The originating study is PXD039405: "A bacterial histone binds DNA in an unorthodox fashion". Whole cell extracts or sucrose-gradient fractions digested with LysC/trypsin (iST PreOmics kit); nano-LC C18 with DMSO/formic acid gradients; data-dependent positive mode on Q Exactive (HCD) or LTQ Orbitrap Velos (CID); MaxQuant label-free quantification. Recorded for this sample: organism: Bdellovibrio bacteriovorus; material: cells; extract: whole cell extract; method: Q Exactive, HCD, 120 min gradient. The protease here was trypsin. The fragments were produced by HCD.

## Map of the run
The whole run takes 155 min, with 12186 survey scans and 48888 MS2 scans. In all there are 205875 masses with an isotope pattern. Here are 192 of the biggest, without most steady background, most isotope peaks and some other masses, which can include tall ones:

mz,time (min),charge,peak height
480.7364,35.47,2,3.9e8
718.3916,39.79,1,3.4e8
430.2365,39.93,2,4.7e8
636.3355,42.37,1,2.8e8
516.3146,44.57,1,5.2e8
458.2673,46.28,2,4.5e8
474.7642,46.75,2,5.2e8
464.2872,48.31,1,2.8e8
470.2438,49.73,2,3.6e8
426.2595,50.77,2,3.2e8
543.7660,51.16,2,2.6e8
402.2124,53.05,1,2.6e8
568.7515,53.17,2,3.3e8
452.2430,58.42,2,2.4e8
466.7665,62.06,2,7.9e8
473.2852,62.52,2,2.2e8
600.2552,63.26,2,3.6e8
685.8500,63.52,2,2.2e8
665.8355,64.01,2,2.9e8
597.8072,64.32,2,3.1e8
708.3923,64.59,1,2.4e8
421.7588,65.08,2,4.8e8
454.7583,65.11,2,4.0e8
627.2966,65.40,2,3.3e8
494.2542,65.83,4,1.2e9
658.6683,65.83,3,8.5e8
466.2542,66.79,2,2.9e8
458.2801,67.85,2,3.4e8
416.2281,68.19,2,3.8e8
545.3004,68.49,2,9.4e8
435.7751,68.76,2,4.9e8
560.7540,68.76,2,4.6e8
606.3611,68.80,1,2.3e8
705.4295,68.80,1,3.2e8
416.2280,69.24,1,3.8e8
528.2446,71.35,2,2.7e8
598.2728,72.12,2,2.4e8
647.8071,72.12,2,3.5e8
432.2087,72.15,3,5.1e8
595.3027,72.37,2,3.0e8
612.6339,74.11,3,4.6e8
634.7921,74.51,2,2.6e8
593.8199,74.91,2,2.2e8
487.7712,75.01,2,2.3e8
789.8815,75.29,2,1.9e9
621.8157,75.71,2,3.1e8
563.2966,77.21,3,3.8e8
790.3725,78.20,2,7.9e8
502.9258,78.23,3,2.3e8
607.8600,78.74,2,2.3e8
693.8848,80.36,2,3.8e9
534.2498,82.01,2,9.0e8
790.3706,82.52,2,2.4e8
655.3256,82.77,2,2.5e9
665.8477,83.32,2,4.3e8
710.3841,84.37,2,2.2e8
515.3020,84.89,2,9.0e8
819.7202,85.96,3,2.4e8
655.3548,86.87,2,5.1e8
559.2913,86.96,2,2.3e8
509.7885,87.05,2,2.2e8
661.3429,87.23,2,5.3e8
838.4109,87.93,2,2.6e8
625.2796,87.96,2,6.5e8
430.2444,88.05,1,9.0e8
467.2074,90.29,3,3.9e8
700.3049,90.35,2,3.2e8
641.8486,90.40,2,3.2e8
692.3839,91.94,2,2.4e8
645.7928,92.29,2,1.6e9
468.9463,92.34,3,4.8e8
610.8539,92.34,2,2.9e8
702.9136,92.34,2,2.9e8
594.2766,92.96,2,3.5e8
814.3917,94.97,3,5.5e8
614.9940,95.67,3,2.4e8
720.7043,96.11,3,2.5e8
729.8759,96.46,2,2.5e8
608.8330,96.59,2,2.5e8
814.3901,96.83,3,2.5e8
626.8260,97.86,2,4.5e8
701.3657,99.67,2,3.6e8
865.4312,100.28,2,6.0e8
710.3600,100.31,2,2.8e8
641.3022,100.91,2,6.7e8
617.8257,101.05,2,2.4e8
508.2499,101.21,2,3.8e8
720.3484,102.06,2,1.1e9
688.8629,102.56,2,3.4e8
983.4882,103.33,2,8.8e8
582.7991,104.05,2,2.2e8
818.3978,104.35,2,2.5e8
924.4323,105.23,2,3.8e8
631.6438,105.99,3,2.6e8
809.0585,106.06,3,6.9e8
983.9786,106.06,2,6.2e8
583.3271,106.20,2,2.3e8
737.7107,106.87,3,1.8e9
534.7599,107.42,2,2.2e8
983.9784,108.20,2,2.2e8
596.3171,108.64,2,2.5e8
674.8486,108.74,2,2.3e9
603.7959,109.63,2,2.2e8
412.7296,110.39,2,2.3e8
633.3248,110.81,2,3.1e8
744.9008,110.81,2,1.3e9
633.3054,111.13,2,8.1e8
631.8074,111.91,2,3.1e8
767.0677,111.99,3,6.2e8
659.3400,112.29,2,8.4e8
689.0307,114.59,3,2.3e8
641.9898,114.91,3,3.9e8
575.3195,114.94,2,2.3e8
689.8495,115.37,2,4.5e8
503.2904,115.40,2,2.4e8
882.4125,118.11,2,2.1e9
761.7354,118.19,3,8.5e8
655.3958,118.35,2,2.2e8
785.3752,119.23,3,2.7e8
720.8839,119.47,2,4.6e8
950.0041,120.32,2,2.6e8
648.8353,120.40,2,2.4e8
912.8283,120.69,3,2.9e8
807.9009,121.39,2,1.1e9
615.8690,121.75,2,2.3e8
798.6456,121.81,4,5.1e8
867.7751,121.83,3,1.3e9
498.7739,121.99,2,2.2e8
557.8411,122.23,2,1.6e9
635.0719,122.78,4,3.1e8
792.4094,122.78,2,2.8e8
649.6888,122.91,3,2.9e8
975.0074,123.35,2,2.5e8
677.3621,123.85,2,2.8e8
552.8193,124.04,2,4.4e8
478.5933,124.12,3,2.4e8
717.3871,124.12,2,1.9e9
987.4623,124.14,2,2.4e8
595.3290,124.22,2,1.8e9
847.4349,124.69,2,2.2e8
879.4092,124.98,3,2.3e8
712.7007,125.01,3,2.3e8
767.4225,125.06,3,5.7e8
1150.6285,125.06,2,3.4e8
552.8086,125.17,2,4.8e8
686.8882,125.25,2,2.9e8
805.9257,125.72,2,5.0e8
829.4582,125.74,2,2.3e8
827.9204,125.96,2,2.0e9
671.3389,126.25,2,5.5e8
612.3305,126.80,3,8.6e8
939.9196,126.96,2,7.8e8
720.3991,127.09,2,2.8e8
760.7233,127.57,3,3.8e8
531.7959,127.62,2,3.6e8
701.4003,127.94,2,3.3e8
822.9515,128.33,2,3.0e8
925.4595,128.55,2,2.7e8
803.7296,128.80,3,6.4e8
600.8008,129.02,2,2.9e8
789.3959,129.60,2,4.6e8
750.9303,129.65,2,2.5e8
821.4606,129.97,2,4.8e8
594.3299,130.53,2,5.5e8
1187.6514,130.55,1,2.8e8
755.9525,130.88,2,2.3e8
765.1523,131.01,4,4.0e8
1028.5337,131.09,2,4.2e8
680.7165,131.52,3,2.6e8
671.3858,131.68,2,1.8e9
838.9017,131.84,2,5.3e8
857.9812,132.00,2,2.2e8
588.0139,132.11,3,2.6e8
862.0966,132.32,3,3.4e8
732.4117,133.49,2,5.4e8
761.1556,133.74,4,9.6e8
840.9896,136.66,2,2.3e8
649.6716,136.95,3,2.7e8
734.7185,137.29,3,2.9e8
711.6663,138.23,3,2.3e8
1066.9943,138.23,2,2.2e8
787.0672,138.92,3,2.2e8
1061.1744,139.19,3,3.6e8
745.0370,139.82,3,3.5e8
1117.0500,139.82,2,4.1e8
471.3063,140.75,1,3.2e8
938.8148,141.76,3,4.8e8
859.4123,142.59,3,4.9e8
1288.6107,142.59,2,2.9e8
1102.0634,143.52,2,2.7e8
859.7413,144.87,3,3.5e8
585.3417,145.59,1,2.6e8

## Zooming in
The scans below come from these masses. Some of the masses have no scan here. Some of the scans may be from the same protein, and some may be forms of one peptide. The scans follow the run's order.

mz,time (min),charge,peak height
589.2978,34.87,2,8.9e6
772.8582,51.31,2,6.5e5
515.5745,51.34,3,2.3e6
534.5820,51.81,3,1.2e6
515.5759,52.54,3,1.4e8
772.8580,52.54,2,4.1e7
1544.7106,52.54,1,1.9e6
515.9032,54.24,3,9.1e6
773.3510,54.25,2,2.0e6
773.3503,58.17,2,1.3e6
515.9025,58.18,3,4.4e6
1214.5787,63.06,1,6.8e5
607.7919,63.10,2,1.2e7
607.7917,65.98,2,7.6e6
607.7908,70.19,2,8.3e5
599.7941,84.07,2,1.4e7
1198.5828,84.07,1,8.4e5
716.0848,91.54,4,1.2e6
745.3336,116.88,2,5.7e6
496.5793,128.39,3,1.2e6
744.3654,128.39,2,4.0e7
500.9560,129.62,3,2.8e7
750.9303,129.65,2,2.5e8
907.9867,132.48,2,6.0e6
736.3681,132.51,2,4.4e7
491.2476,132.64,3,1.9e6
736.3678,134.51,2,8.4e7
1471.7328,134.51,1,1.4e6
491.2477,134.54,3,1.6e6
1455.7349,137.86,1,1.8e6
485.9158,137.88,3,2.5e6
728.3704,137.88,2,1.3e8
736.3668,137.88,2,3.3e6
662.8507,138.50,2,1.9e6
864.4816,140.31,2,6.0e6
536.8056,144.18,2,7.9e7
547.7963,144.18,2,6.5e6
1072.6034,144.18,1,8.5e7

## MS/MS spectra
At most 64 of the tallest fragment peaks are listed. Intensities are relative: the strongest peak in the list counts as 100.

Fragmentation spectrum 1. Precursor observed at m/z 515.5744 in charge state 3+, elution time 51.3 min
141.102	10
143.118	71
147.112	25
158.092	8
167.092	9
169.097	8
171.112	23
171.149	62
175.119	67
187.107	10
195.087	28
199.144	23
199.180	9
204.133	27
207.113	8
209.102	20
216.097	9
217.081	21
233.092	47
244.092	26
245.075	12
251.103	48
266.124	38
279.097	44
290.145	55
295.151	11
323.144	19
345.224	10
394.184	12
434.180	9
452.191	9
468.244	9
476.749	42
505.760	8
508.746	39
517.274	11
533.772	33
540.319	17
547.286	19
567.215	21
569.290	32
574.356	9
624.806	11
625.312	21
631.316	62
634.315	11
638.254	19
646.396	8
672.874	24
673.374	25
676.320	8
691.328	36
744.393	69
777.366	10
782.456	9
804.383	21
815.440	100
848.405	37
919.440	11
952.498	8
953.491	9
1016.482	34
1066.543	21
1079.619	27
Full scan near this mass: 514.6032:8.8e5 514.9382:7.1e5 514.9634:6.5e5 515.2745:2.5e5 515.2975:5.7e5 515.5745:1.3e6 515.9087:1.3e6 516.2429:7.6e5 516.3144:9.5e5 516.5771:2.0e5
Call: YDEAGGHAINNIDR
Estimated probability: 99%
From: Small ribosomal subunit protein uS8 (rpsH, Q6MJ26)
What each peak is: 158.09 is y1-NH3+ | 167.09 is internal GH-CO | 175.12 is y1+ | 195.09 is internal GH | 209.10 is internal HA | 217.08 is internal DE-CO | 245.08 is internal DE | 251.10 is a2+ | 266.12 is internal GHA | 279.10 is b2+ | 290.15 is y2+ | 323.14 is internal AGGH | 468.24 is y8-NH3++ | 476.75 is y8++ | 517.27 is y4+ | 533.77 is y10++ | 569.29 is y11++ | 624.81 is y12-H2O++ | 625.31 is y12-NH3++ | 631.32 is y5+ | 691.33 is y13++ | 744.39 is y6+ | 815.44 is y7+ | 952.50 is y8+ | 1066.54 is y10+

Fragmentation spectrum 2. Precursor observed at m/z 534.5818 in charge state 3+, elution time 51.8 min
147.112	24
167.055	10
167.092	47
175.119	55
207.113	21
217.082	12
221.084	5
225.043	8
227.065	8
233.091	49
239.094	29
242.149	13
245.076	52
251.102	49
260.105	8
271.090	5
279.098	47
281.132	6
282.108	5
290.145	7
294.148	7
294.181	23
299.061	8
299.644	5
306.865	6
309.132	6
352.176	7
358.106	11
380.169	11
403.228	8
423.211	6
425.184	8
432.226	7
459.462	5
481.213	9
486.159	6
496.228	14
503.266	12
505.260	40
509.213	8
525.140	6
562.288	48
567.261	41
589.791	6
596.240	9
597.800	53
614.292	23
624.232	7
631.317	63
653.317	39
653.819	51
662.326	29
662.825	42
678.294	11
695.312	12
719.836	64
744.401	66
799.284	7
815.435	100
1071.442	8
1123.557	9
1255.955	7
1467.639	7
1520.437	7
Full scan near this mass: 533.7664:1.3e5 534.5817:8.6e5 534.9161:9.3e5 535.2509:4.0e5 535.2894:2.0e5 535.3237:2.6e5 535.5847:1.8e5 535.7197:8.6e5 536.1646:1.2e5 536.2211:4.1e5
Compared with scan 1, the neutral mass is about 57.02 Da heavier. The peaks in common include that scan's b2+, y1+, y2+, y5+, y6+ and y7+. Shifted by that mass, divided by the ion's charge: that scan's y8++ to 505.26, y10+ to 1123.56, y10++ to 562.29, y11++ to 597.80, y13++ to 719.84.
Call: YDEAGGH(+57.02)AINNIDR
Estimated probability: 75%
From: Small ribosomal subunit protein uS8 (rpsH, Q6MJ26), if the peptide is right
What each peak is: 175.12 is y1+ | 217.08 is internal DE-CO | 227.07 is internal DE-H2O | 245.08 is internal DE | 251.10 is a2+ | 279.10 is b2+ | 290.15 is y2+ | 309.13 is internal GGH(+57.02) | 380.17 is internal AGGH(+57.02) | 403.23 is y3+ | 505.26 is y8++ | 562.29 is y10++ | 597.80 is y11++ | 614.29 is y5-NH3+ | 631.32 is y5+ | 653.32 is y12-H2O++ | 653.82 is y12-H2O++ isotope | 662.33 is y12++ | 662.83 is y12++ isotope | 719.84 is y13++ | 744.40 is y6+ | 815.44 is y7+ | 1123.56 is y10+

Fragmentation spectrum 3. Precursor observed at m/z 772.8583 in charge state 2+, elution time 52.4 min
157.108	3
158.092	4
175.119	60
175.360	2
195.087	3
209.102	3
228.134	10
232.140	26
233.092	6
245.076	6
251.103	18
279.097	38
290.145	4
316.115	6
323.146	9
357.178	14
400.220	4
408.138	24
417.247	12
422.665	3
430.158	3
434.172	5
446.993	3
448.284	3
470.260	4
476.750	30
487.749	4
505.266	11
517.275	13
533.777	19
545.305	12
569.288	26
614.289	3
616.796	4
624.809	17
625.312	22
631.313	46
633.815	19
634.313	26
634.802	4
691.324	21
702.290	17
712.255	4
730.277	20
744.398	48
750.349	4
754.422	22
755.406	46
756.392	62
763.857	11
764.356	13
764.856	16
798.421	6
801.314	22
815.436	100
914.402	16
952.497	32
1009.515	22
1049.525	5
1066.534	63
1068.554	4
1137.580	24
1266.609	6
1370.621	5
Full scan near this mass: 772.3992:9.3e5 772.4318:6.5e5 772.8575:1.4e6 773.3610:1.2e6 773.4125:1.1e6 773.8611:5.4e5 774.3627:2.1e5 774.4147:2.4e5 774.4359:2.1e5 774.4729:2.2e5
The same neutral mass as scan 1, at another charge. Recurring here: scan 1's y6+, y7+, y8+, y8++, y10+, y10++, y11++ and y13++.
Call: YDEAGGHAINNIDR
Estimated probability: 99%
From: Small ribosomal subunit protein uS8 (rpsH, Q6MJ26)
What each peak is: 157.11 is y1-H2O+ | 158.09 is y1-NH3+ | 175.12 is y1+ | 195.09 is internal GH | 209.10 is internal HA | 228.13 is internal IN | 245.08 is internal DE | 251.10 is a2+ | 279.10 is b2+ | 290.15 is y2+ | 316.12 is internal DEA | 323.15 is internal AGGH | 408.14 is b3+ | 476.75 is y8++ | 505.27 is y9++ | 517.28 is y4+ | 533.78 is y10++ | 569.29 is y11++ | 614.29 is y5-NH3+ | 624.81 is y12-H2O++ | 625.31 is y12-H2O++ isotope | 631.31 is y5+ | 633.82 is y12++ | 634.31 is y12++ isotope | 691.32 is y13++ | 730.28 is b7+ | 744.40 is y6+ | 763.86 is prec-H2O++ | 764.36 is prec-NH3++ | 764.86 is prec-NH3++ isotope | 798.42 is y7-NH3+ | 801.31 is b8+ | 815.44 is y7+ | 914.40 is b9+ | 952.50 is y8+ | 1009.52 is y9+ | 1049.53 is y10-NH3+ | 1066.53 is y10+ | 1137.58 is y11+ | 1266.61 is y12+

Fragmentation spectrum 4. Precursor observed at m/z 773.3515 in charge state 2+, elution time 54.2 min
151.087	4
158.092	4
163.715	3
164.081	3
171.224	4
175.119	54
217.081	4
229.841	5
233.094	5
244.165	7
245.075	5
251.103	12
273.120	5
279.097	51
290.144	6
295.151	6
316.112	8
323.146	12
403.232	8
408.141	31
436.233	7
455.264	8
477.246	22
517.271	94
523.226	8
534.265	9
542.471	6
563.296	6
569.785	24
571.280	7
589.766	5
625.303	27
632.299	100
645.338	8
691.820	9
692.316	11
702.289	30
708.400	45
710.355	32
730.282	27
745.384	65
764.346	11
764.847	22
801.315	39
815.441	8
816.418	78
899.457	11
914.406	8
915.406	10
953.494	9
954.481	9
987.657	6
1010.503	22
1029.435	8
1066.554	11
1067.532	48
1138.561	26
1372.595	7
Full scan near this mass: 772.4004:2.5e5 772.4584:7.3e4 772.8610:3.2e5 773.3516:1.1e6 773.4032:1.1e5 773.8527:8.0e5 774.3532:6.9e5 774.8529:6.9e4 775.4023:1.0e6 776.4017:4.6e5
Relative to scan 3, the neutral mass is about 0.99 Da heavier. Recurring here: scan 3's b2+, b3+, b7+, b8+, b9+, y1+, y2+ and y4+. Shifted by that mass, divided by the ion's charge: that scan's y5+ to 632.30, y6+ to 745.38, y7+ to 816.42, y8+ to 953.49, y8++ to 477.25.
Call: YDEAGGHAIN(+0.98)NIDR
Estimated probability: 98%
From: Small ribosomal subunit protein uS8 (rpsH, Q6MJ26)
What each peak is: 158.09 is y1-NH3+ | 175.12 is y1+ | 217.08 is internal DE-CO | 245.08 is internal DE | 251.10 is a2+ | 273.12 is y2-NH3+ | 279.10 is b2+ | 290.14 is y2+ | 316.11 is internal DEA | 323.15 is internal AGGH | 403.23 is y3+ | 408.14 is b3+ | 477.25 is y8++ | 517.27 is y4+ | 534.27 is y10++ | 569.79 is y11++ | 625.30 is y12-H2O++ | 632.30 is y5+ | 691.82 is y13++ | 692.32 is y13++ isotope | 702.29 is a7+ | 730.28 is b7+ | 745.38 is y6+ | 764.35 is prec-H2O++ | 764.85 is prec-NH3++ | 801.32 is b8+ | 816.42 is y7+ | 914.41 is b9+ | 953.49 is y8+ | 1010.50 is y9+ | 1029.44 is b10+ | 1067.53 is y10+ | 1138.56 is y11+

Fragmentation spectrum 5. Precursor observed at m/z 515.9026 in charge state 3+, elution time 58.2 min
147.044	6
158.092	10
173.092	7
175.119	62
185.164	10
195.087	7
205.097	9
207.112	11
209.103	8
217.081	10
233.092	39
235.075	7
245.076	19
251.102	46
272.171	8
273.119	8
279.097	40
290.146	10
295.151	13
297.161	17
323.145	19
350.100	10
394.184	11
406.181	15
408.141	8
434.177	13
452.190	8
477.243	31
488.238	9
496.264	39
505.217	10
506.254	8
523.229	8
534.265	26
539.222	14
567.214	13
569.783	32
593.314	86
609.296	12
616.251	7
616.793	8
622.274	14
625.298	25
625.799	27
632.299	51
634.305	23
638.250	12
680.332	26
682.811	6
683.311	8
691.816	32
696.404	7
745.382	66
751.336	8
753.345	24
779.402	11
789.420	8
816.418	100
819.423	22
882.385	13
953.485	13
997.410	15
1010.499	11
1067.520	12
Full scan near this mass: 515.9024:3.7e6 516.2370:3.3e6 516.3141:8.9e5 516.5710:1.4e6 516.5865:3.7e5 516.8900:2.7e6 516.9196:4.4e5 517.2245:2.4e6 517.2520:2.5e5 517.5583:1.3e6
Same neutral mass as scan 4, at another charge, but 4 min later. A modification may sit on another residue here, which would move the fragments between the two sites. The peaks in common include that scan's y7+, y8+, y8++, y9+, y10+, y10++, y11++ and y13++.
Call: YDEAGGHAINN(+0.98)IDR
Estimated probability: 55%
Alternatives: YDEAGGHAIN(+0.98)NIDR (40%)
The doubt is over which residue is modified.
From: Small ribosomal subunit protein uS8 (rpsH, Q6MJ26)
What each peak is for the first candidate: 158.09 is y1-NH3+ | 175.12 is y1+ | 195.09 is internal GH | 209.10 is internal HA | 217.08 is internal DE-CO | 245.08 is internal DE | 251.10 is a2+ | 273.12 is y2-NH3+ | 279.10 is b2+ | 290.15 is y2+ | 323.15 is internal AGGH | 408.14 is b3+ | 477.24 is y8++ | 534.27 is y10++ | 569.78 is y11++ | 625.30 is y12-H2O++ | 625.80 is y12-H2O++ isotope | 632.30 is y5+ | 634.31 is y12++ | 682.81 is y13-H2O++ | 683.31 is y13-H2O++ isotope | 691.82 is y13++ | 745.38 is y6+ | 816.42 is y7+ | 953.49 is y8+ | 1010.50 is y9+ | 1067.52 is y10+

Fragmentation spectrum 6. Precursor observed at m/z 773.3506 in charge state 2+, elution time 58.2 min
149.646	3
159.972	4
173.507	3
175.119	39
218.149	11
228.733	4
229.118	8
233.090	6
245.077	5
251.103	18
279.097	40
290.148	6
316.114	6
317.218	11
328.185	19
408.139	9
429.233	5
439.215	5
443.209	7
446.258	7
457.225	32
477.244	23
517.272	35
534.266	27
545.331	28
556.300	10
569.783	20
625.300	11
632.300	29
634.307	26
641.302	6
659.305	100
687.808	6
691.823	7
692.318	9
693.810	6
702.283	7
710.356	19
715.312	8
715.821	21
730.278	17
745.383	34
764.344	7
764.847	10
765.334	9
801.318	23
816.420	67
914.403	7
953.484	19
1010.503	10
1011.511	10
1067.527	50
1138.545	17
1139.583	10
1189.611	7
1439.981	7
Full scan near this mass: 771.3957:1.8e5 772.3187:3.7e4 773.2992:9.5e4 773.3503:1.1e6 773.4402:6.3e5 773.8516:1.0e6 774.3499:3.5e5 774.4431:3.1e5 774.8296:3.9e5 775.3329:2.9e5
The same precursor as scan 4, but 4 min later. The peaks in common include scan 4's y8+, y8++, y9+, y10+, y10++, y11+, y11++ and y13++.
Call: YDEAGGHAIN(+0.98)NIDR
Estimated probability: 95%
From: Small ribosomal subunit protein uS8 (rpsH, Q6MJ26)
What each peak is: 175.12 is y1+ | 229.12 is internal IN(+0.98) | 245.08 is internal DE | 251.10 is a2+ | 279.10 is b2+ | 290.15 is y2+ | 316.11 is internal DEA | 408.14 is b3+ | 477.24 is y8++ | 517.27 is y4+ | 534.27 is y10++ | 569.78 is y11++ | 625.30 is y12-H2O++ | 632.30 is y5+ | 634.31 is y12++ | 691.82 is y13++ | 702.28 is a7+ | 730.28 is b7+ | 745.38 is y6+ | 764.34 is prec-H2O++ | 764.85 is prec-NH3++ | 801.32 is b8+ | 816.42 is y7+ | 914.40 is b9+ | 953.48 is y8+ | 1010.50 is y9+ | 1011.51 is y9+ isotope | 1067.53 is y10+ | 1138.55 is y11+

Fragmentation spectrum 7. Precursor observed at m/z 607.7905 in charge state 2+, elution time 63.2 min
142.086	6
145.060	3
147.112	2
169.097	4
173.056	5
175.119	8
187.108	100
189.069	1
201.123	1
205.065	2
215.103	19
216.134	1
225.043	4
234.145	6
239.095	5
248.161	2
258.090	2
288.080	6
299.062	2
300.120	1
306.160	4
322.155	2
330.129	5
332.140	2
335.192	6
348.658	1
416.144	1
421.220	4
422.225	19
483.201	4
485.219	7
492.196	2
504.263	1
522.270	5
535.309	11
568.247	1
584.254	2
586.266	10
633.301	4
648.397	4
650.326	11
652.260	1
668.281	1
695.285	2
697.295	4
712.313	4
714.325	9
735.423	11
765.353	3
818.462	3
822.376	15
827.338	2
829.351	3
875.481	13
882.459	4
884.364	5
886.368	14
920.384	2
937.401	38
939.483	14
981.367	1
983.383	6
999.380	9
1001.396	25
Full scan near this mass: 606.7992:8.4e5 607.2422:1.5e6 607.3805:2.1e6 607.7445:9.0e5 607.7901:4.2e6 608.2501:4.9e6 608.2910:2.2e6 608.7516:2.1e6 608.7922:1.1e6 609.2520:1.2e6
Call: SGMGM(+15.99)SIISTSK
Estimated probability: 99%
From: Small ribosomal subunit protein uS8 (rpsH, Q6MJ26)
What each peak is: 145.06 is b2+ | 147.11 is y1+ | 216.13 is y2-H2O+ | 234.15 is y2+ | 258.09 is b3-H2O+ | 335.19 is y3+ | 422.23 is y4+ | 535.31 is y5+ | 648.40 is y6+ | 735.42 is y7+ | 818.46 is y8-CH4SO+ | 875.48 is y9-CH4SO+ | 882.46 is y8+ | 939.48 is y9+
Probably co-isolated: DVDGDQTYM(+15.99)R, 2+, precursor 608.25. Ions: 175.12 is y1+ | 215.10 is b2+ | 322.16 is y2+ | 330.13 is b3+ | 485.22 is y3+ | 586.27 is y4+ | 714.33 is y5+ | 829.35 is y6+ | 886.37 is y7+ | 1001.40 is y8+

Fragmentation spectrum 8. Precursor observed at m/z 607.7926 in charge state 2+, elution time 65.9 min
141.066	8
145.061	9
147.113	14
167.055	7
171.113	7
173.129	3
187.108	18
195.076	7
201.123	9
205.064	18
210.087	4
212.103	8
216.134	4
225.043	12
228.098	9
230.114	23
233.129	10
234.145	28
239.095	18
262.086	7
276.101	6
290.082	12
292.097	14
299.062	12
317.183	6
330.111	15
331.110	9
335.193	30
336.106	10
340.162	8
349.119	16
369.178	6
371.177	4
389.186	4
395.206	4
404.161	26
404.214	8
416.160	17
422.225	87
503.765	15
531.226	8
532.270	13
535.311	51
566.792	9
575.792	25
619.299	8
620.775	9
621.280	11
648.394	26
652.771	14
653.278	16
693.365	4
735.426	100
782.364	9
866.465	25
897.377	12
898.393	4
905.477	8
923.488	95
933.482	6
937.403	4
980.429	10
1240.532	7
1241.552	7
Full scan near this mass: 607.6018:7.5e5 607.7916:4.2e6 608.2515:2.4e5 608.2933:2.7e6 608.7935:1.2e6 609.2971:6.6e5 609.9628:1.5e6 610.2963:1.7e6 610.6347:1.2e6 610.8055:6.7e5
The same precursor as scan 7, but 3 min later. A modification may sit on another residue here, which would move the fragments between the two sites. Recurring here: scan 7's b2+, y1+, y2+, y3+, y4+, y5+, y6+ and y7+.
Call: SGM(+15.99)GMSIISTSK
Estimated probability: 99%
From: Small ribosomal subunit protein uS8 (rpsH, Q6MJ26)
What each peak is: 145.06 is b2+ | 147.11 is y1+ | 173.13 is internal SI-CO | 201.12 is internal SI | 205.06 is internal GM(+15.99) | 216.13 is y2-H2O+ | 228.10 is b3-CH4SO+ | 234.15 is y2+ | 262.09 is internal GM(+15.99)G | 276.10 is internal GMS | 292.10 is b3+ | 317.18 is y3-H2O+ | 331.11 is b4-H2O+ | 335.19 is y3+ | 336.11 is internal M(+15.99)GM | 349.12 is b4+ | 389.19 is internal GMSI | 404.21 is y4-H2O+ | 416.16 is b5-CH4SO+ | 422.23 is y4+ | 535.31 is y5+ | 575.79 is prec-CH4SO++ | 648.39 is y6+ | 735.43 is y7+ | 866.47 is y8+ | 905.48 is y9-H2O+ | 923.49 is y9+

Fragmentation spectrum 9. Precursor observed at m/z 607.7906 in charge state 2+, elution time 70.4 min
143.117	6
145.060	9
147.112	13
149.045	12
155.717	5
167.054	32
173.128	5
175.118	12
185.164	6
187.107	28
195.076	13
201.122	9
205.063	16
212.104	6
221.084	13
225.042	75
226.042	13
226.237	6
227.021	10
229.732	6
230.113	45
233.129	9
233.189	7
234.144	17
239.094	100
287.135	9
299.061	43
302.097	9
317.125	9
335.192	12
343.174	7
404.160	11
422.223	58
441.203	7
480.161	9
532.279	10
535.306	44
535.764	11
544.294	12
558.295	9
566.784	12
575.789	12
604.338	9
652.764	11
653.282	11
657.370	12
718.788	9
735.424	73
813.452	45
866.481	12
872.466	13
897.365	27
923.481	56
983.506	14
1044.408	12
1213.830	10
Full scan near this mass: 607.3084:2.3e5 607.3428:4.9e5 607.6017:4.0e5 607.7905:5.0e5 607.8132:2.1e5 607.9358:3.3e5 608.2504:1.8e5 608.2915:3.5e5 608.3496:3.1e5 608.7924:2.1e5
The same precursor as scan 7, but 7 min later. A modification may sit on another residue here, which would move the fragments between the two sites. The peaks in common include that scan's b2+, y1+, y2+, y3+, y4+, y5+ and y7+.
Call: SGM(+15.99)GMSIISTSK
Estimated probability: 95%
From: Small ribosomal subunit protein uS8 (rpsH, Q6MJ26)
What each peak is: 145.06 is b2+ | 147.11 is y1+ | 234.14 is y2+ | 335.19 is y3+ | 422.22 is y4+ | 480.16 is b5+ | 535.31 is y5+ | 535.76 is y10++ | 575.79 is prec-CH4SO++ | 735.42 is y7+ | 923.48 is y9+

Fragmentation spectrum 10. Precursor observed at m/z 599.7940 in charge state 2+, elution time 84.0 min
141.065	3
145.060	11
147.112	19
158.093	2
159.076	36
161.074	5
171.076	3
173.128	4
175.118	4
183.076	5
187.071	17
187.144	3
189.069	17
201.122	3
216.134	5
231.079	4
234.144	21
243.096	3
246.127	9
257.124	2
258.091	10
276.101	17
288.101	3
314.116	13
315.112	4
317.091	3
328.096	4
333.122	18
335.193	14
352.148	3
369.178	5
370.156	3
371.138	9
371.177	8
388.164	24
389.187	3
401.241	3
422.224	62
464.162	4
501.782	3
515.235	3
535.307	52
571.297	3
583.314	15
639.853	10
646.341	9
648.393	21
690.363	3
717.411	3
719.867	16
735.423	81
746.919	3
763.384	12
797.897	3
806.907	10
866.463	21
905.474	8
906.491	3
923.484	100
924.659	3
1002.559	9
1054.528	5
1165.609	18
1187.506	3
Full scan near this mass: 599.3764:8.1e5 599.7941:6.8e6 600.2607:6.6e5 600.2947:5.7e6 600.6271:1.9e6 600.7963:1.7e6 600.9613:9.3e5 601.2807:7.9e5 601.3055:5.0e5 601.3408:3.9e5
Against scan 7, the neutral mass is about 15.99 Da lighter. Recurring here: scan 7's b2+, y1+, y2+, y3+, y4+, y5+, y6+ and y7+. Shifted by that mass: scan 7's y8+ to 866.46, y9+ to 923.48.
Call: SGMGMSIISTSK
Estimated probability: 99%
From: Small ribosomal subunit protein uS8 (rpsH, Q6MJ26)
What each peak is: 145.06 is b2+ | 147.11 is y1+ | 161.07 is internal GM-CO | 173.13 is internal SI-CO | 189.07 is internal GM | 201.12 is internal SI | 216.13 is y2-H2O+ | 234.14 is y2+ | 258.09 is b3-H2O+ | 276.10 is b3+ | 315.11 is b4-H2O+ | 333.12 is b4+ | 335.19 is y3+ | 389.19 is internal GMSI | 401.24 is internal SIIS | 422.22 is y4+ | 464.16 is b5+ | 535.31 is y5+ | 648.39 is y6+ | 717.41 is y7-H2O+ | 735.42 is y7+ | 866.46 is y8+ | 905.47 is y9-H2O+ | 923.48 is y9+ | 1054.53 is y10+

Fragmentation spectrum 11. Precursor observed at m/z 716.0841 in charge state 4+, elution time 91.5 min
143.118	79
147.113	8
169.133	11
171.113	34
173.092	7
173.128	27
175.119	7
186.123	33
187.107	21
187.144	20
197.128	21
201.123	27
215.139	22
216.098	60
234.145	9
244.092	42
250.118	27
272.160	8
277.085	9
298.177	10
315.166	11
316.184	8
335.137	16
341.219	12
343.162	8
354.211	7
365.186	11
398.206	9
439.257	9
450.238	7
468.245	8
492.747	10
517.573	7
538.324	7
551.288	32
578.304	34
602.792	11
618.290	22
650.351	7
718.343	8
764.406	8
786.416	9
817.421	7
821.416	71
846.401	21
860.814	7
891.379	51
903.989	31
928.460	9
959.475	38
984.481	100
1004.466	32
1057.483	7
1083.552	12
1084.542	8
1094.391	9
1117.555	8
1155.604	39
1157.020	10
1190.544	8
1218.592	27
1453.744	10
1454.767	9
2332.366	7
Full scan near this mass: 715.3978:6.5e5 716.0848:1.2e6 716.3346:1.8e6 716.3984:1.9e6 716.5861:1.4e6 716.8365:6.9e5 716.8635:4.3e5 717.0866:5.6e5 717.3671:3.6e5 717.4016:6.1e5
Call: not identified

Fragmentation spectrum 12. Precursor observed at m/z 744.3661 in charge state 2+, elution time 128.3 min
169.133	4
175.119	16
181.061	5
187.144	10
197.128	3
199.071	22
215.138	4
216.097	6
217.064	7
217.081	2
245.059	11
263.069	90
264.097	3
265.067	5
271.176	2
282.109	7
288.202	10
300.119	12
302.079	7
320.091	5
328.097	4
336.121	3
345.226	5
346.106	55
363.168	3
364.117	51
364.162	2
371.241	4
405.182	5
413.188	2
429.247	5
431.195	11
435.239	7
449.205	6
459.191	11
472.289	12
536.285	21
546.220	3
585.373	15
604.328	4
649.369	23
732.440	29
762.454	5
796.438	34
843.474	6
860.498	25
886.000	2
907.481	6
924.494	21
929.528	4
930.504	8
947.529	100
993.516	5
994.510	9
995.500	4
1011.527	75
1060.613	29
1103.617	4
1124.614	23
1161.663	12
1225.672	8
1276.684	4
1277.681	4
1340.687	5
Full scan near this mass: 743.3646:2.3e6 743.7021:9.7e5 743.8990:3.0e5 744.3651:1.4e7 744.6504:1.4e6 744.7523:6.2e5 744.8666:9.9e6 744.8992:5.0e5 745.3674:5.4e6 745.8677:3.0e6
Call: M(+15.99)DTISQFLTM(+15.99)IR
Estimated probability: 99%
From: Small ribosomal subunit protein uS8 (rpsH, Q6MJ26)
What each peak is: 175.12 is y1+ | 187.14 is internal TI-CO | 197.13 is internal TI-H2O | 199.07 is b2-CH4SO+ | 215.14 is internal TI | 216.10 is internal SQ | 217.08 is internal DT | 245.06 is b2-H2O+ | 263.07 is b2+ | 271.18 is y2-NH3+ | 288.20 is y2+ | 300.12 is b3-CH4SO+ | 336.12 is a3+ | 346.11 is b3-H2O+ | 363.17 is internal SQF | 364.12 is b3+ | 371.24 is y3-CH4SO+ | 435.24 is y3+ | 459.19 is b4-H2O+ | 472.29 is y4-CH4SO+ | 536.29 is y4+ | 546.22 is b5-H2O+ | 585.37 is y5-CH4SO+ | 604.33 is y10-H2O++ | 649.37 is y5+ | 732.44 is y6-CH4SO+ | 796.44 is y6+ | 860.50 is y7-CH4SO+ | 924.49 is y7+ | 947.53 is y8-CH4SO+ | 993.52 is y8-H2O+ | 994.51 is y8-NH3+ | 1011.53 is y8+ | 1060.61 is y9-CH4SO+ | 1124.61 is y9+ | 1161.66 is y10-CH4SO+ | 1276.68 is y11-CH4SO+ | 1277.68 is y11-CH4SO+ isotope | 1340.69 is y11+

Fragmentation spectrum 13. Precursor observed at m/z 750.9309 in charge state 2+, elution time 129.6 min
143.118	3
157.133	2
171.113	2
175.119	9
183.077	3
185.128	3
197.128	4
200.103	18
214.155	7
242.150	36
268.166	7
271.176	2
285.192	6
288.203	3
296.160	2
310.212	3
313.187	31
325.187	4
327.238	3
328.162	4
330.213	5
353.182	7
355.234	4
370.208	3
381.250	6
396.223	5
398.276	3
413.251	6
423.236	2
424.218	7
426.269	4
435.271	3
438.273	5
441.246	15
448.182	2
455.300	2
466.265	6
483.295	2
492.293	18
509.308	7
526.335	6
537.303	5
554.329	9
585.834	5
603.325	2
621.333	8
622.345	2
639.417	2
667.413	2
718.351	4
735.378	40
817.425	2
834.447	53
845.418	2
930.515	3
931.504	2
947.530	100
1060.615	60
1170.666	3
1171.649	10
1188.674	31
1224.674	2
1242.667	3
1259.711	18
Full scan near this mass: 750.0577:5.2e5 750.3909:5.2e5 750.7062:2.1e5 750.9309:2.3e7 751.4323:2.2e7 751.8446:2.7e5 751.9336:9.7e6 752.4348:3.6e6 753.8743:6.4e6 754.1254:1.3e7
Call: AGIAQILVNEGFIR
Estimated probability: 99%
From: Small ribosomal subunit protein uS8 (rpsH, Q6MJ26)
What each peak is: 143.12 is internal GI-CO | 157.13 is internal IA-CO | 171.11 is internal GI | 175.12 is y1+ | 185.13 is internal IA | 200.10 is internal AQ | 214.16 is a3+ | 242.15 is b3+ | 271.18 is y2-NH3+ | 285.19 is a4+ | 288.20 is y2+ | 313.19 is b4+ | 355.23 is internal QIL | 370.21 is internal GIAQ | 413.25 is a5+ | 423.24 is b5-H2O+ | 424.22 is b5-NH3+ | 426.27 is internal IAQI | 435.27 is y3+ | 441.25 is b5+ | 448.18 is internal NEGF | 492.29 is y4+ | 526.34 is a6+ | 537.30 is b6-NH3+ | 554.33 is b6+ | 585.83 is y10-H2O++ | 603.33 is y5-H2O+ | 621.33 is y5+ | 639.42 is a7+ | 667.41 is b7+ | 718.35 is y6-NH3+ | 735.38 is y6+ | 817.43 is y7-NH3+ | 834.45 is y7+ | 947.53 is y8+ | 1060.62 is y9+ | 1170.67 is y10-H2O+ | 1171.65 is y10-NH3+ | 1188.67 is y10+ | 1259.71 is y11+

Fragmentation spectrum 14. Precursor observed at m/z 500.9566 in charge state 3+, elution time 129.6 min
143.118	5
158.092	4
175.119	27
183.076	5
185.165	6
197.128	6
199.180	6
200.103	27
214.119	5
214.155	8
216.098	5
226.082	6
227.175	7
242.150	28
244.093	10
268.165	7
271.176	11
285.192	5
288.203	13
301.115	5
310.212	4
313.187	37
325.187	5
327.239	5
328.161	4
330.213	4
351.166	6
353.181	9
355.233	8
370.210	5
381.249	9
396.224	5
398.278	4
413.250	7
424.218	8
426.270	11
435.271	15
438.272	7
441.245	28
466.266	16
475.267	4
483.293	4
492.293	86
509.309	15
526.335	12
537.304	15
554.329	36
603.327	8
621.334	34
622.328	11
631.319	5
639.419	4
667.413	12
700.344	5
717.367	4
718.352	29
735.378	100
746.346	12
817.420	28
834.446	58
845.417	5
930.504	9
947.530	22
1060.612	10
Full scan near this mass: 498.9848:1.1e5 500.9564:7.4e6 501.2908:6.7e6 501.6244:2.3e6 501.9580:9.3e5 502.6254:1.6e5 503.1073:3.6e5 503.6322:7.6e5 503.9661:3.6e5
Same neutral mass as scan 13, at another charge and at about the same time. Recurring here: scan 13's y2+, y3+, y4+, y5+, y6+, y7+, y8+ and y9+.
Call: AGIAQILVNEGFIR
Estimated probability: 99%
From: Small ribosomal subunit protein uS8 (rpsH, Q6MJ26)
What each peak is: 158.09 is y1-NH3+ | 175.12 is y1+ | 199.18 is internal IL-CO | 200.10 is internal AQ | 214.12 is internal VN | 214.16 is a3+ | 216.10 is internal NE-CO | 226.08 is internal NE-H2O | 227.18 is internal IL | 242.15 is b3+ | 244.09 is internal NE | 271.18 is y2-NH3+ | 285.19 is a4+ | 288.20 is y2+ | 301.12 is internal NEG | 313.19 is b4+ | 355.23 is internal QIL | 370.21 is internal GIAQ | 413.25 is a5+ | 424.22 is b5-NH3+ | 426.27 is internal IAQI | 435.27 is y3+ | 441.25 is b5+ | 475.27 is y4-NH3+ | 492.29 is y4+ | 526.34 is a6+ | 537.30 is b6-NH3+ | 554.33 is b6+ | 603.33 is y5-H2O+ | 621.33 is y5+ | 639.42 is a7+ | 667.41 is b7+ | 717.37 is y6-H2O+ | 718.35 is y6-NH3+ | 735.38 is y6+ | 817.42 is y7-NH3+ | 834.45 is y7+ | 930.50 is y8-NH3+ | 947.53 is y8+ | 1060.61 is y9+

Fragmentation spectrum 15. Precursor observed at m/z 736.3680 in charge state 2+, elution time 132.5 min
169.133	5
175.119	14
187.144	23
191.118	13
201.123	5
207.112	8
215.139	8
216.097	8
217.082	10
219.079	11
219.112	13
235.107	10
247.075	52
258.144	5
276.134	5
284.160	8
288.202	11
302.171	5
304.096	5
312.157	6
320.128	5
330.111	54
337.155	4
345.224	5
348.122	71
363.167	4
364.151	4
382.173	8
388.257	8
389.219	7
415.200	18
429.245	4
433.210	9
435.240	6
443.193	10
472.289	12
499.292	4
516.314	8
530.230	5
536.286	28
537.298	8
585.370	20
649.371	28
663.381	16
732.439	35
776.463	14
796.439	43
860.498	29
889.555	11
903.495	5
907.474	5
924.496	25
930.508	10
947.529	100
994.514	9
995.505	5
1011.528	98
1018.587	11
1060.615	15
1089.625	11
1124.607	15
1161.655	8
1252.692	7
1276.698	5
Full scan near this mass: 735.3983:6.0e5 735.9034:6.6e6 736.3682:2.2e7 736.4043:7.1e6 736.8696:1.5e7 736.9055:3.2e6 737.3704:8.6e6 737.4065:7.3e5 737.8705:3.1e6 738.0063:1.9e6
Relative to scan 12, this peptide measures about 16.00 Da lighter. Recurring here: scan 12's y2+, y3+, y4+, y5+, y6+, y7+, y8+ and y9+. Moved by the same mass: scan 12's b2+ to 247.08, b3+ to 348.12.
Call: MDTISQFLTM(+15.99)IR
Estimated probability: 99%
From: Small ribosomal subunit protein uS8 (rpsH, Q6MJ26)
What each peak is: 175.12 is y1+ | 187.14 is internal TI-CO | 201.12 is internal IS | 215.14 is internal TI | 216.10 is internal SQ | 217.08 is internal DT | 219.08 is a2+ | 247.08 is b2+ | 276.13 is internal QF | 284.16 is internal TIS-H2O | 288.20 is y2+ | 302.17 is internal TIS | 320.13 is a3+ | 330.11 is b3-H2O+ | 348.12 is b3+ | 363.17 is internal SQF | 389.22 is internal QFL | 435.24 is y3+ | 443.19 is b4-H2O+ | 472.29 is y4-CH4SO+ | 530.23 is b5-H2O+ | 536.29 is y4+ | 585.37 is y5-CH4SO+ | 649.37 is y5+ | 732.44 is y6-CH4SO+ | 796.44 is y6+ | 860.50 is y7-CH4SO+ | 907.47 is y7-NH3+ | 924.50 is y7+ | 947.53 is y8-CH4SO+ | 1011.53 is y8+ | 1060.62 is y9-CH4SO+ | 1124.61 is y9+ | 1161.66 is y10-CH4SO+

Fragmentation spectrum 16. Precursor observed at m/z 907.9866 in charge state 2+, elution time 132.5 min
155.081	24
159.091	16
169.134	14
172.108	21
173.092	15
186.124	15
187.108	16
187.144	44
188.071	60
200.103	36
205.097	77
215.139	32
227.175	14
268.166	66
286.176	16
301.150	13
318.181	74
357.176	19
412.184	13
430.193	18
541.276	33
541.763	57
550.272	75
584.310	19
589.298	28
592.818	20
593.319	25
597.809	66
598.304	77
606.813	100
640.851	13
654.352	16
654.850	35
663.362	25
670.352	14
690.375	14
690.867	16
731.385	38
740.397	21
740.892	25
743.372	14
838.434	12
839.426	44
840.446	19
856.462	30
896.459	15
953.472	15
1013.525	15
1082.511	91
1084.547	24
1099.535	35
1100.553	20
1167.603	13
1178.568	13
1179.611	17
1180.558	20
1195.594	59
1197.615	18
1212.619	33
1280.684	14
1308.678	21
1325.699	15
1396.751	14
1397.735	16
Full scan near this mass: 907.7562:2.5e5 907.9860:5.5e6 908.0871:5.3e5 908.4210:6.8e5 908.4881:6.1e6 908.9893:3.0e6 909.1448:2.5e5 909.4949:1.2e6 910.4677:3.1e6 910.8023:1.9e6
Call: QATEQK(+57.02)LGGELLATLW
Estimated probability: 75%
From: Small ribosomal subunit protein uS8 (rpsH, Q6MJ26), if the peptide is right
What each peak is: 155.08 is internal AT-H2O | 159.09 is imm. W | 172.11 is a2+ | 173.09 is internal AT | 187.14 is internal TL-CO | 200.10 is b2+ | 205.10 is y1+ | 215.14 is internal TL | 227.18 is internal LL | 268.17 is internal LAT-H2O | 286.18 is internal LAT | 301.15 is b3+ | 318.18 is y2+ | 357.18 is internal LGGE | 412.18 is b4-H2O+ | 430.19 is b4+ | 541.76 is b10-NH3++ | 550.27 is b10++ | 597.81 is b11-H2O++ | 598.30 is b11-NH3++ | 606.81 is b11++ | 654.35 is b12-H2O++ | 663.36 is b12++ | 740.40 is b14-H2O++ | 740.89 is b14-NH3++ | 743.37 is b6+ | 838.43 is b7-H2O+ | 839.43 is b7-NH3+ | 953.47 is b9-NH3+ | 1082.51 is b10-NH3+ | 1099.54 is b10+ | 1195.59 is b11-NH3+ | 1212.62 is b11+ | 1308.68 is b12-NH3+ | 1325.70 is b12+ | 1396.75 is b13+

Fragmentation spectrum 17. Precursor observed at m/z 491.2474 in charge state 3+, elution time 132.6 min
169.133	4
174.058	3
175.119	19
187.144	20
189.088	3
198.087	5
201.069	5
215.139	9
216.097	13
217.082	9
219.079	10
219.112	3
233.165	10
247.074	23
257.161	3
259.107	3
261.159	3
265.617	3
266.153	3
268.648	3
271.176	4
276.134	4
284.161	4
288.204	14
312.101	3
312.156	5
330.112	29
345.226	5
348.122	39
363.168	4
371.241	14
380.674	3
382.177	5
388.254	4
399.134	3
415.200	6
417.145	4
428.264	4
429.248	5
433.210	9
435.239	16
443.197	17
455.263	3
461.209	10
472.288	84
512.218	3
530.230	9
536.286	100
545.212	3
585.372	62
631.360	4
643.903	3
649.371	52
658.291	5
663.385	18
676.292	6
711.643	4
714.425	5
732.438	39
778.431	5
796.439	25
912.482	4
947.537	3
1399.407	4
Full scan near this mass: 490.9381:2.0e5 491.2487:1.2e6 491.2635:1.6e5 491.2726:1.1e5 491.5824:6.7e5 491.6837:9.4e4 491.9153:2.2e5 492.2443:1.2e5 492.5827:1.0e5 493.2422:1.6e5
Same neutral mass as scan 15, at another charge and at about the same time. The peaks in common include scan 15's b2+, b3+, y1+, y2+, y3+, y4+, y5+ and y6+.
Call: MDTISQFLTM(+15.99)IR
Estimated probability: 99%
From: Small ribosomal subunit protein uS8 (rpsH, Q6MJ26)
What each peak is: 175.12 is y1+ | 187.14 is internal TI-CO | 189.09 is internal DT-CO | 198.09 is internal SQ-H2O | 215.14 is internal TI | 216.10 is internal SQ | 217.08 is internal DT | 219.08 is a2+ | 233.17 is internal FL-CO | 247.07 is b2+ | 261.16 is internal FL | 268.65 is y4++ | 271.18 is y2-NH3+ | 276.13 is internal QF | 288.20 is y2+ | 330.11 is b3-H2O+ | 348.12 is b3+ | 363.17 is internal SQF | 371.24 is y3-CH4SO+ | 433.21 is a4+ | 435.24 is y3+ | 443.20 is b4-H2O+ | 461.21 is b4+ | 472.29 is y4-CH4SO+ | 530.23 is b5-H2O+ | 536.29 is y4+ | 585.37 is y5-CH4SO+ | 631.36 is y5-H2O+ | 649.37 is y5+ | 658.29 is b6-H2O+ | 676.29 is b6+ | 732.44 is y6-CH4SO+ | 778.43 is y6-H2O+ | 796.44 is y6+ | 947.54 is y8-CH4SO+

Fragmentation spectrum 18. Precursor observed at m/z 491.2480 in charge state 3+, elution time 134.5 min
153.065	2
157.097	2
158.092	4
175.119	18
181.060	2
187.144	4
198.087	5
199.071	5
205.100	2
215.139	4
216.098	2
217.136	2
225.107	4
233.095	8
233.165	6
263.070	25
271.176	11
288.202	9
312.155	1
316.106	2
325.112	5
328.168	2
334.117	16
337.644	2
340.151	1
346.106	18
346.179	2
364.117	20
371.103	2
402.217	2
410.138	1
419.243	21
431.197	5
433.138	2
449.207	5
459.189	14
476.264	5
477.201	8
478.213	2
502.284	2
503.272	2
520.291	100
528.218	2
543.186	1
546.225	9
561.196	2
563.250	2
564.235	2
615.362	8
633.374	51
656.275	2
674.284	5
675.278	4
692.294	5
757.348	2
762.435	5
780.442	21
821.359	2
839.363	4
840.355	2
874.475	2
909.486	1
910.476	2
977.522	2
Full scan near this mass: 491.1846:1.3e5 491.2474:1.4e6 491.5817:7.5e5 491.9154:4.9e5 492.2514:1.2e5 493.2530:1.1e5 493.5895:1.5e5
Relative to scan 12, this peptide measures about 16.00 Da lighter. Shared peaks include that scan's b2+, b3+, y1+ and y2+. Moved by the same mass: that scan's y3+ to 419.24, y4+ to 520.29, y5+ to 633.37, y6+ to 780.44.
Call: M(+15.99)DTISQFLTMIR
Estimated probability: 99%
From: Small ribosomal subunit protein uS8 (rpsH, Q6MJ26)
What each peak is: 158.09 is y1-NH3+ | 175.12 is y1+ | 187.14 is internal TI-CO | 198.09 is internal SQ-H2O | 199.07 is b2-CH4SO+ | 205.10 is internal TM-CO | 215.14 is internal TI | 216.10 is internal SQ | 233.10 is internal TM | 263.07 is b2+ | 271.18 is y2-NH3+ | 288.20 is y2+ | 328.17 is internal LTM-H2O | 346.11 is b3-H2O+ | 346.18 is internal LTM | 364.12 is b3+ | 402.22 is y3-NH3+ | 419.24 is y3+ | 449.21 is a4+ | 459.19 is b4-H2O+ | 477.20 is b4+ | 502.28 is y4-H2O+ | 520.29 is y4+ | 546.23 is b5-H2O+ | 564.24 is b5+ | 615.36 is y5-H2O+ | 633.37 is y5+ | 674.28 is b6-H2O+ | 692.29 is b6+ | 762.44 is y6-H2O+ | 780.44 is y6+ | 839.36 is b7+ | 977.52 is y8-H2O+

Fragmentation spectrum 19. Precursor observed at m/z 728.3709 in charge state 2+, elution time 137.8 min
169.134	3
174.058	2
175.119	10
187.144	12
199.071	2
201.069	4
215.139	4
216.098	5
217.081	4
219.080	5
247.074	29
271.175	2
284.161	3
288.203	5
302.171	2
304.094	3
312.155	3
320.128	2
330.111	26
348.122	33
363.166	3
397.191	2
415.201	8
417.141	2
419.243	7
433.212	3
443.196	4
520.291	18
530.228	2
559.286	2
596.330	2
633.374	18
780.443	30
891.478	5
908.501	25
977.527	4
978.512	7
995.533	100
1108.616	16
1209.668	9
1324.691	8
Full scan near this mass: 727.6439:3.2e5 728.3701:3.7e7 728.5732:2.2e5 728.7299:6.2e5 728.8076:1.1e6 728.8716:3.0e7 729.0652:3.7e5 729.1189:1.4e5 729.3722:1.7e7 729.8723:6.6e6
Against scan 17, this peptide measures about 15.99 Da lighter. Shared peaks include that scan's b2+, b3+, y1+ and y2+. Moved by the same mass: scan 17's y3+ to 419.24, y4+ to 520.29, y5+ to 633.37, y6+ to 780.44.
Call: MDTISQFLTMIR
Estimated probability: 99%
From: Small ribosomal subunit protein uS8 (rpsH, Q6MJ26)
What each peak is: 175.12 is y1+ | 187.14 is internal TI-CO | 199.07 is internal DT-H2O | 215.14 is internal TI | 216.10 is internal SQ | 217.08 is internal DT | 219.08 is a2+ | 247.07 is b2+ | 271.18 is y2-NH3+ | 284.16 is internal TIS-H2O | 288.20 is y2+ | 302.17 is internal TIS | 320.13 is a3+ | 330.11 is b3-H2O+ | 348.12 is b3+ | 363.17 is internal SQF | 419.24 is y3+ | 443.20 is b4-H2O+ | 520.29 is y4+ | 530.23 is b5-H2O+ | 596.33 is y10-H2O++ | 633.37 is y5+ | 780.44 is y6+ | 891.48 is y7-NH3+ | 908.50 is y7+ | 977.53 is y8-H2O+ | 978.51 is y8-NH3+ | 995.53 is y8+ | 1108.62 is y9+ | 1209.67 is y10+ | 1324.69 is y11+

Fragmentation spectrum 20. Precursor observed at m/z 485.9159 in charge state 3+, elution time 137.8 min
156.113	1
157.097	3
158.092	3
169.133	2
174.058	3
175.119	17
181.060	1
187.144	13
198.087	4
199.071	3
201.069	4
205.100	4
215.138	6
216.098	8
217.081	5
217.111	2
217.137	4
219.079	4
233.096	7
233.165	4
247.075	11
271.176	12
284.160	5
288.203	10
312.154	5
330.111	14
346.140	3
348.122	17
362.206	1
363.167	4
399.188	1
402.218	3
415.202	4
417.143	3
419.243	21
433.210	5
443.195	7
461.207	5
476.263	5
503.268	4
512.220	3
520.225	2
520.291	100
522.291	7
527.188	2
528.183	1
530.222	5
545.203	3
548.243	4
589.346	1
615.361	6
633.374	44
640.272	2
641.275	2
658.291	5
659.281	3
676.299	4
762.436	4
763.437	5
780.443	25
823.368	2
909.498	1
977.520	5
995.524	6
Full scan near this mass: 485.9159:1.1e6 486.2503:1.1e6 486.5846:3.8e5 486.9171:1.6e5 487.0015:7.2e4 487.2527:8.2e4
Same neutral mass as scan 19, in a different charge state and at about the same time. Recurring here: scan 19's b2+, b3+, y1+, y2+, y3+, y4+, y5+ and y6+.
Call: MDTISQFLTMIR
Estimated probability: 99%
From: Small ribosomal subunit protein uS8 (rpsH, Q6MJ26)
What each peak is: 158.09 is y1-NH3+ | 175.12 is y1+ | 187.14 is internal TI-CO | 198.09 is internal SQ-H2O | 199.07 is internal DT-H2O | 205.10 is internal TM-CO | 215.14 is internal TI | 216.10 is internal SQ | 217.08 is internal DT | 219.08 is a2+ | 233.10 is internal TM | 247.08 is b2+ | 271.18 is y2-NH3+ | 288.20 is y2+ | 330.11 is b3-H2O+ | 348.12 is b3+ | 362.21 is internal FLT | 363.17 is internal SQF | 402.22 is y3-NH3+ | 419.24 is y3+ | 433.21 is a4+ | 443.20 is b4-H2O+ | 461.21 is b4+ | 503.27 is y4-NH3+ | 520.29 is y4+ | 530.22 is b5-H2O+ | 548.24 is b5+ | 615.36 is y5-H2O+ | 633.37 is y5+ | 658.29 is b6-H2O+ | 676.30 is b6+ | 762.44 is y6-H2O+ | 780.44 is y6+ | 823.37 is b7+ | 977.52 is y8-H2O+

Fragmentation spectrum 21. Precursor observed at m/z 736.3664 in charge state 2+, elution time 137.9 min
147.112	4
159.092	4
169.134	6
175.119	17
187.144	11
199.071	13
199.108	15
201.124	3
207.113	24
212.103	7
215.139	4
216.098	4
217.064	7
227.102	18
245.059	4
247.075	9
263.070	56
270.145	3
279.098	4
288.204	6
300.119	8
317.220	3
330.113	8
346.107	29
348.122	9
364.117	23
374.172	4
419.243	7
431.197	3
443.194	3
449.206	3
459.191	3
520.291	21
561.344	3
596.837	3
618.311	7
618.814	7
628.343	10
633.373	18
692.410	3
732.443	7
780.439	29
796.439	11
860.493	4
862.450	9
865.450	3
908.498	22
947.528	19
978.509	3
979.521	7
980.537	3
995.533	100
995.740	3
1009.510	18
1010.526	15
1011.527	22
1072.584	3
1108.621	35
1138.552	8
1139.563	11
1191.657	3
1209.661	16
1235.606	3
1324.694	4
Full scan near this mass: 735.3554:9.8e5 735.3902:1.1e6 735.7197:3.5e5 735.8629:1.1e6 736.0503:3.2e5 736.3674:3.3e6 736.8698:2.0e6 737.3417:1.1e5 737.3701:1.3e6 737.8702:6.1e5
Same neutral mass as scan 18, in a different charge state, but 3 min later. The peaks in common include scan 18's b2+, b3+, y1+, y2+, y3+, y4+, y5+ and y6+.
Call: M(+15.99)DTISQFLTMIR
Estimated probability: 99%
From: Small ribosomal subunit protein uS8 (rpsH, Q6MJ26)
What each peak is: 175.12 is y1+ | 187.14 is internal TI-CO | 199.07 is b2-CH4SO+ | 201.12 is internal IS | 215.14 is internal TI | 216.10 is internal SQ | 245.06 is b2-H2O+ | 263.07 is b2+ | 288.20 is y2+ | 300.12 is b3-CH4SO+ | 346.11 is b3-H2O+ | 364.12 is b3+ | 419.24 is y3+ | 459.19 is b4-H2O+ | 520.29 is y4+ | 633.37 is y5+ | 780.44 is y6+ | 908.50 is y7+ | 978.51 is y8-NH3+ | 995.53 is y8+ | 1108.62 is y9+ | 1191.66 is y10-H2O+ | 1209.66 is y10+ | 1324.69 is y11+

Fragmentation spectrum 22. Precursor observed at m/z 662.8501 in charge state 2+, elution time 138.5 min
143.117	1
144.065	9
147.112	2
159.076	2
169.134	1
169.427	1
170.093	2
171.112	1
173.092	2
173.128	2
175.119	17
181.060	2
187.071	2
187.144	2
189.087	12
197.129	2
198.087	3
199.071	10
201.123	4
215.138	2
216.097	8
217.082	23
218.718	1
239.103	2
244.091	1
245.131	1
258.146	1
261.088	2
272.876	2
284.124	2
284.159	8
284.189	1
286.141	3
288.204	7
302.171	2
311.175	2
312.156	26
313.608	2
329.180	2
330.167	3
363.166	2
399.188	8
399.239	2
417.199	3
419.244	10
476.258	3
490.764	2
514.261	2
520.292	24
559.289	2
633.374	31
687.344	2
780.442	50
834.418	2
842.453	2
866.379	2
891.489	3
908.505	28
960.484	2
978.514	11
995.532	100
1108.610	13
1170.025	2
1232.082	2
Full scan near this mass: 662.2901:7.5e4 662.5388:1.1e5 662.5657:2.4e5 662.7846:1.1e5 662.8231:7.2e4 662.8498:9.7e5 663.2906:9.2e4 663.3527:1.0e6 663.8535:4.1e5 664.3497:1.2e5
Compared with scan 20, this peptide measures about 131.04 Da lighter. Recurring here: that scan's y1+, y2+, y3+, y4+, y5+ and y6+. Moved by the same mass: scan 20's b3+ to 217.08 (b2+ here), b4+ to 330.17 (b3+ here), b5+ to 417.20 (b4+ here).
Call: DTISQFLTMIR
Estimated probability: 99%
From: Small ribosomal subunit protein uS8 (rpsH, Q6MJ26)
What each peak is: 173.13 is internal IS-CO | 175.12 is y1+ | 187.14 is internal TI-CO | 189.09 is a2+ | 197.13 is internal TI-H2O | 198.09 is internal SQ-H2O | 199.07 is b2-H2O+ | 201.12 is internal IS | 215.14 is internal TI | 216.10 is internal SQ | 217.08 is b2+ | 245.13 is internal MI | 288.20 is y2+ | 302.17 is a3+ | 312.16 is b3-H2O+ | 329.18 is internal ISQ | 330.17 is b3+ | 363.17 is internal SQF | 399.19 is b4-H2O+ | 417.20 is b4+ | 419.24 is y3+ | 520.29 is y4+ | 633.37 is y5+ | 780.44 is y6+ | 908.51 is y7+ | 978.51 is y8-NH3+ | 995.53 is y8+ | 1108.61 is y9+

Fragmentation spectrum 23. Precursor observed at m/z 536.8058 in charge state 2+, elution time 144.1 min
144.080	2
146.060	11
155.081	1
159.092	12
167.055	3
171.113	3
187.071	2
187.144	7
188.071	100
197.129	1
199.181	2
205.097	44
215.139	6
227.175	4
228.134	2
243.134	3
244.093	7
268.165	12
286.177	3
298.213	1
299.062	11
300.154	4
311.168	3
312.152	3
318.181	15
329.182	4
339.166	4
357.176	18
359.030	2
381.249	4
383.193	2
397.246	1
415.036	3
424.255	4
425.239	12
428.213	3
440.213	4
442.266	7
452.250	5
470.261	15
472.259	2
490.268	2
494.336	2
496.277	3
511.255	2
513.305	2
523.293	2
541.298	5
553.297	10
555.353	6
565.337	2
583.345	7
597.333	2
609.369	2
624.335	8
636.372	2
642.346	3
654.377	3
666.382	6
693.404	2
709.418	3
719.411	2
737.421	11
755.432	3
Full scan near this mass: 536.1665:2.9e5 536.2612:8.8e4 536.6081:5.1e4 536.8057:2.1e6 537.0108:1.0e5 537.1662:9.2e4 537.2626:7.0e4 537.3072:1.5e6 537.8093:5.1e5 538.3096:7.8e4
Call: LGGELLATLW
Estimated probability: 98%
From: Small ribosomal subunit protein uS8 (rpsH, Q6MJ26)
What each peak is: 159.09 is imm. W | 171.11 is b2+ | 205.10 is y1+ | 228.13 is b3+ | 244.09 is internal GGE | 268.17 is internal LAT-H2O | 286.18 is internal LAT | 298.21 is internal LLA | 300.15 is internal GEL | 318.18 is y2+ | 329.18 is a4+ | 339.17 is b4-H2O+ | 357.18 is b4+ | 442.27 is a5+ | 452.25 is b5-H2O+ | 470.26 is b5+ | 472.26 is y4-H2O+ | 490.27 is y4+ | 555.35 is a6+ | 565.34 is b6-H2O+ | 583.35 is b6+ | 636.37 is b7-H2O+ | 654.38 is b7+ | 737.42 is b8-H2O+ | 755.43 is b8+

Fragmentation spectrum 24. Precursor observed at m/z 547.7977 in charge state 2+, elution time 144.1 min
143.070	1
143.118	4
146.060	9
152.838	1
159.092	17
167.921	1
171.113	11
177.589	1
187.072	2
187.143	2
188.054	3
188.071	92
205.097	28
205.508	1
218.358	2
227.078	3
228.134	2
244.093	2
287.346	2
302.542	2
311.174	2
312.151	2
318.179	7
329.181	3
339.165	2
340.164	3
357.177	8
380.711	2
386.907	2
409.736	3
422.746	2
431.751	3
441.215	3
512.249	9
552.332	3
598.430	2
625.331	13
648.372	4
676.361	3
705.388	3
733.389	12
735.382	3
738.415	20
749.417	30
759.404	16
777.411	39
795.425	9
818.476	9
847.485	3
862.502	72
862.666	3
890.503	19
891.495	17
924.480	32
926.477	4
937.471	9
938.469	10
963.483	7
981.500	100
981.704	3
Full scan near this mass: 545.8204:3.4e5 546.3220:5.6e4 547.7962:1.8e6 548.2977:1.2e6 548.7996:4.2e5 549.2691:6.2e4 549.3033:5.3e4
Call: none found

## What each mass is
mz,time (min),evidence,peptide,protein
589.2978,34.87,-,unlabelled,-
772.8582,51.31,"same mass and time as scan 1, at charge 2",YDEAGGHAINNIDR,rpsH
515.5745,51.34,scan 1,YDEAGGHAINNIDR,rpsH
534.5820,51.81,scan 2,YDEAGGH(+57.02)AINNIDR (uncertain),"rpsH, if the peptide is right"
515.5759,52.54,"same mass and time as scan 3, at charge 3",YDEAGGHAINNIDR,rpsH
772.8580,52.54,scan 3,YDEAGGHAINNIDR,rpsH
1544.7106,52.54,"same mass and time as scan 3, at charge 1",YDEAGGHAINNIDR,rpsH
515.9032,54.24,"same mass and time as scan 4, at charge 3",YDEAGGHAIN(+0.98)NIDR,rpsH
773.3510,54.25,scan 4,YDEAGGHAIN(+0.98)NIDR,rpsH
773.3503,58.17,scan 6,YDEAGGHAIN(+0.98)NIDR,rpsH
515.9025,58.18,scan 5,YDEAGGHAINN(+0.98)IDR (site uncertain),rpsH
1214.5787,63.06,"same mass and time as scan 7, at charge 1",SGMGM(+15.99)SIISTSK,rpsH
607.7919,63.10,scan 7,SGMGM(+15.99)SIISTSK,rpsH
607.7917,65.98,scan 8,SGM(+15.99)GMSIISTSK,rpsH
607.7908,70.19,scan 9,SGM(+15.99)GMSIISTSK,rpsH
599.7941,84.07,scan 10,SGMGMSIISTSK,rpsH
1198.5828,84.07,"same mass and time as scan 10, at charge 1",SGMGMSIISTSK,rpsH
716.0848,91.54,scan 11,unlabelled,-
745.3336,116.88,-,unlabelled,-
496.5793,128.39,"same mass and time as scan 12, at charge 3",M(+15.99)DTISQFLTM(+15.99)IR,rpsH
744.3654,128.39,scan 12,M(+15.99)DTISQFLTM(+15.99)IR,rpsH
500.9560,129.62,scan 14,AGIAQILVNEGFIR,rpsH
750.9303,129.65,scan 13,AGIAQILVNEGFIR,rpsH
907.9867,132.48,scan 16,QATEQK(+57.02)LGGELLATLW (uncertain),"rpsH, if the peptide is right"
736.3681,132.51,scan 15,MDTISQFLTM(+15.99)IR,rpsH
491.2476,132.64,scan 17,MDTISQFLTM(+15.99)IR,rpsH
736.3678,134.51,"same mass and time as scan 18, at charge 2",M(+15.99)DTISQFLTMIR,rpsH
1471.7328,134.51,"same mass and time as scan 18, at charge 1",M(+15.99)DTISQFLTMIR,rpsH
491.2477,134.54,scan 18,M(+15.99)DTISQFLTMIR,rpsH
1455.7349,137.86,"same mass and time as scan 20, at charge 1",MDTISQFLTMIR,rpsH
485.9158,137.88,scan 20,MDTISQFLTMIR,rpsH
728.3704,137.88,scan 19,MDTISQFLTMIR,rpsH
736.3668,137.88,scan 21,M(+15.99)DTISQFLTMIR,rpsH
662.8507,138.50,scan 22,DTISQFLTMIR,rpsH
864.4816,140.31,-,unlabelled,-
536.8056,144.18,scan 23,LGGELLATLW,rpsH
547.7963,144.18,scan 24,unlabelled,-
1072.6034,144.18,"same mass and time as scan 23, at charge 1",LGGELLATLW,rpsH

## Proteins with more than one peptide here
- Scans 1, 3, 4, 5, 6, 7, 8, 9, 10, 12, 13, 14, 15, 17, 18, 19, 20, 21, 22 and 23: 6 peptides of Small ribosomal subunit protein uS8 (rpsH, Q6MJ26). These scans cover residues 1-12, 31-44, 63-76, 96-107 and 120-129 of its 129 residues. Scans 2 and 16 may belong here too.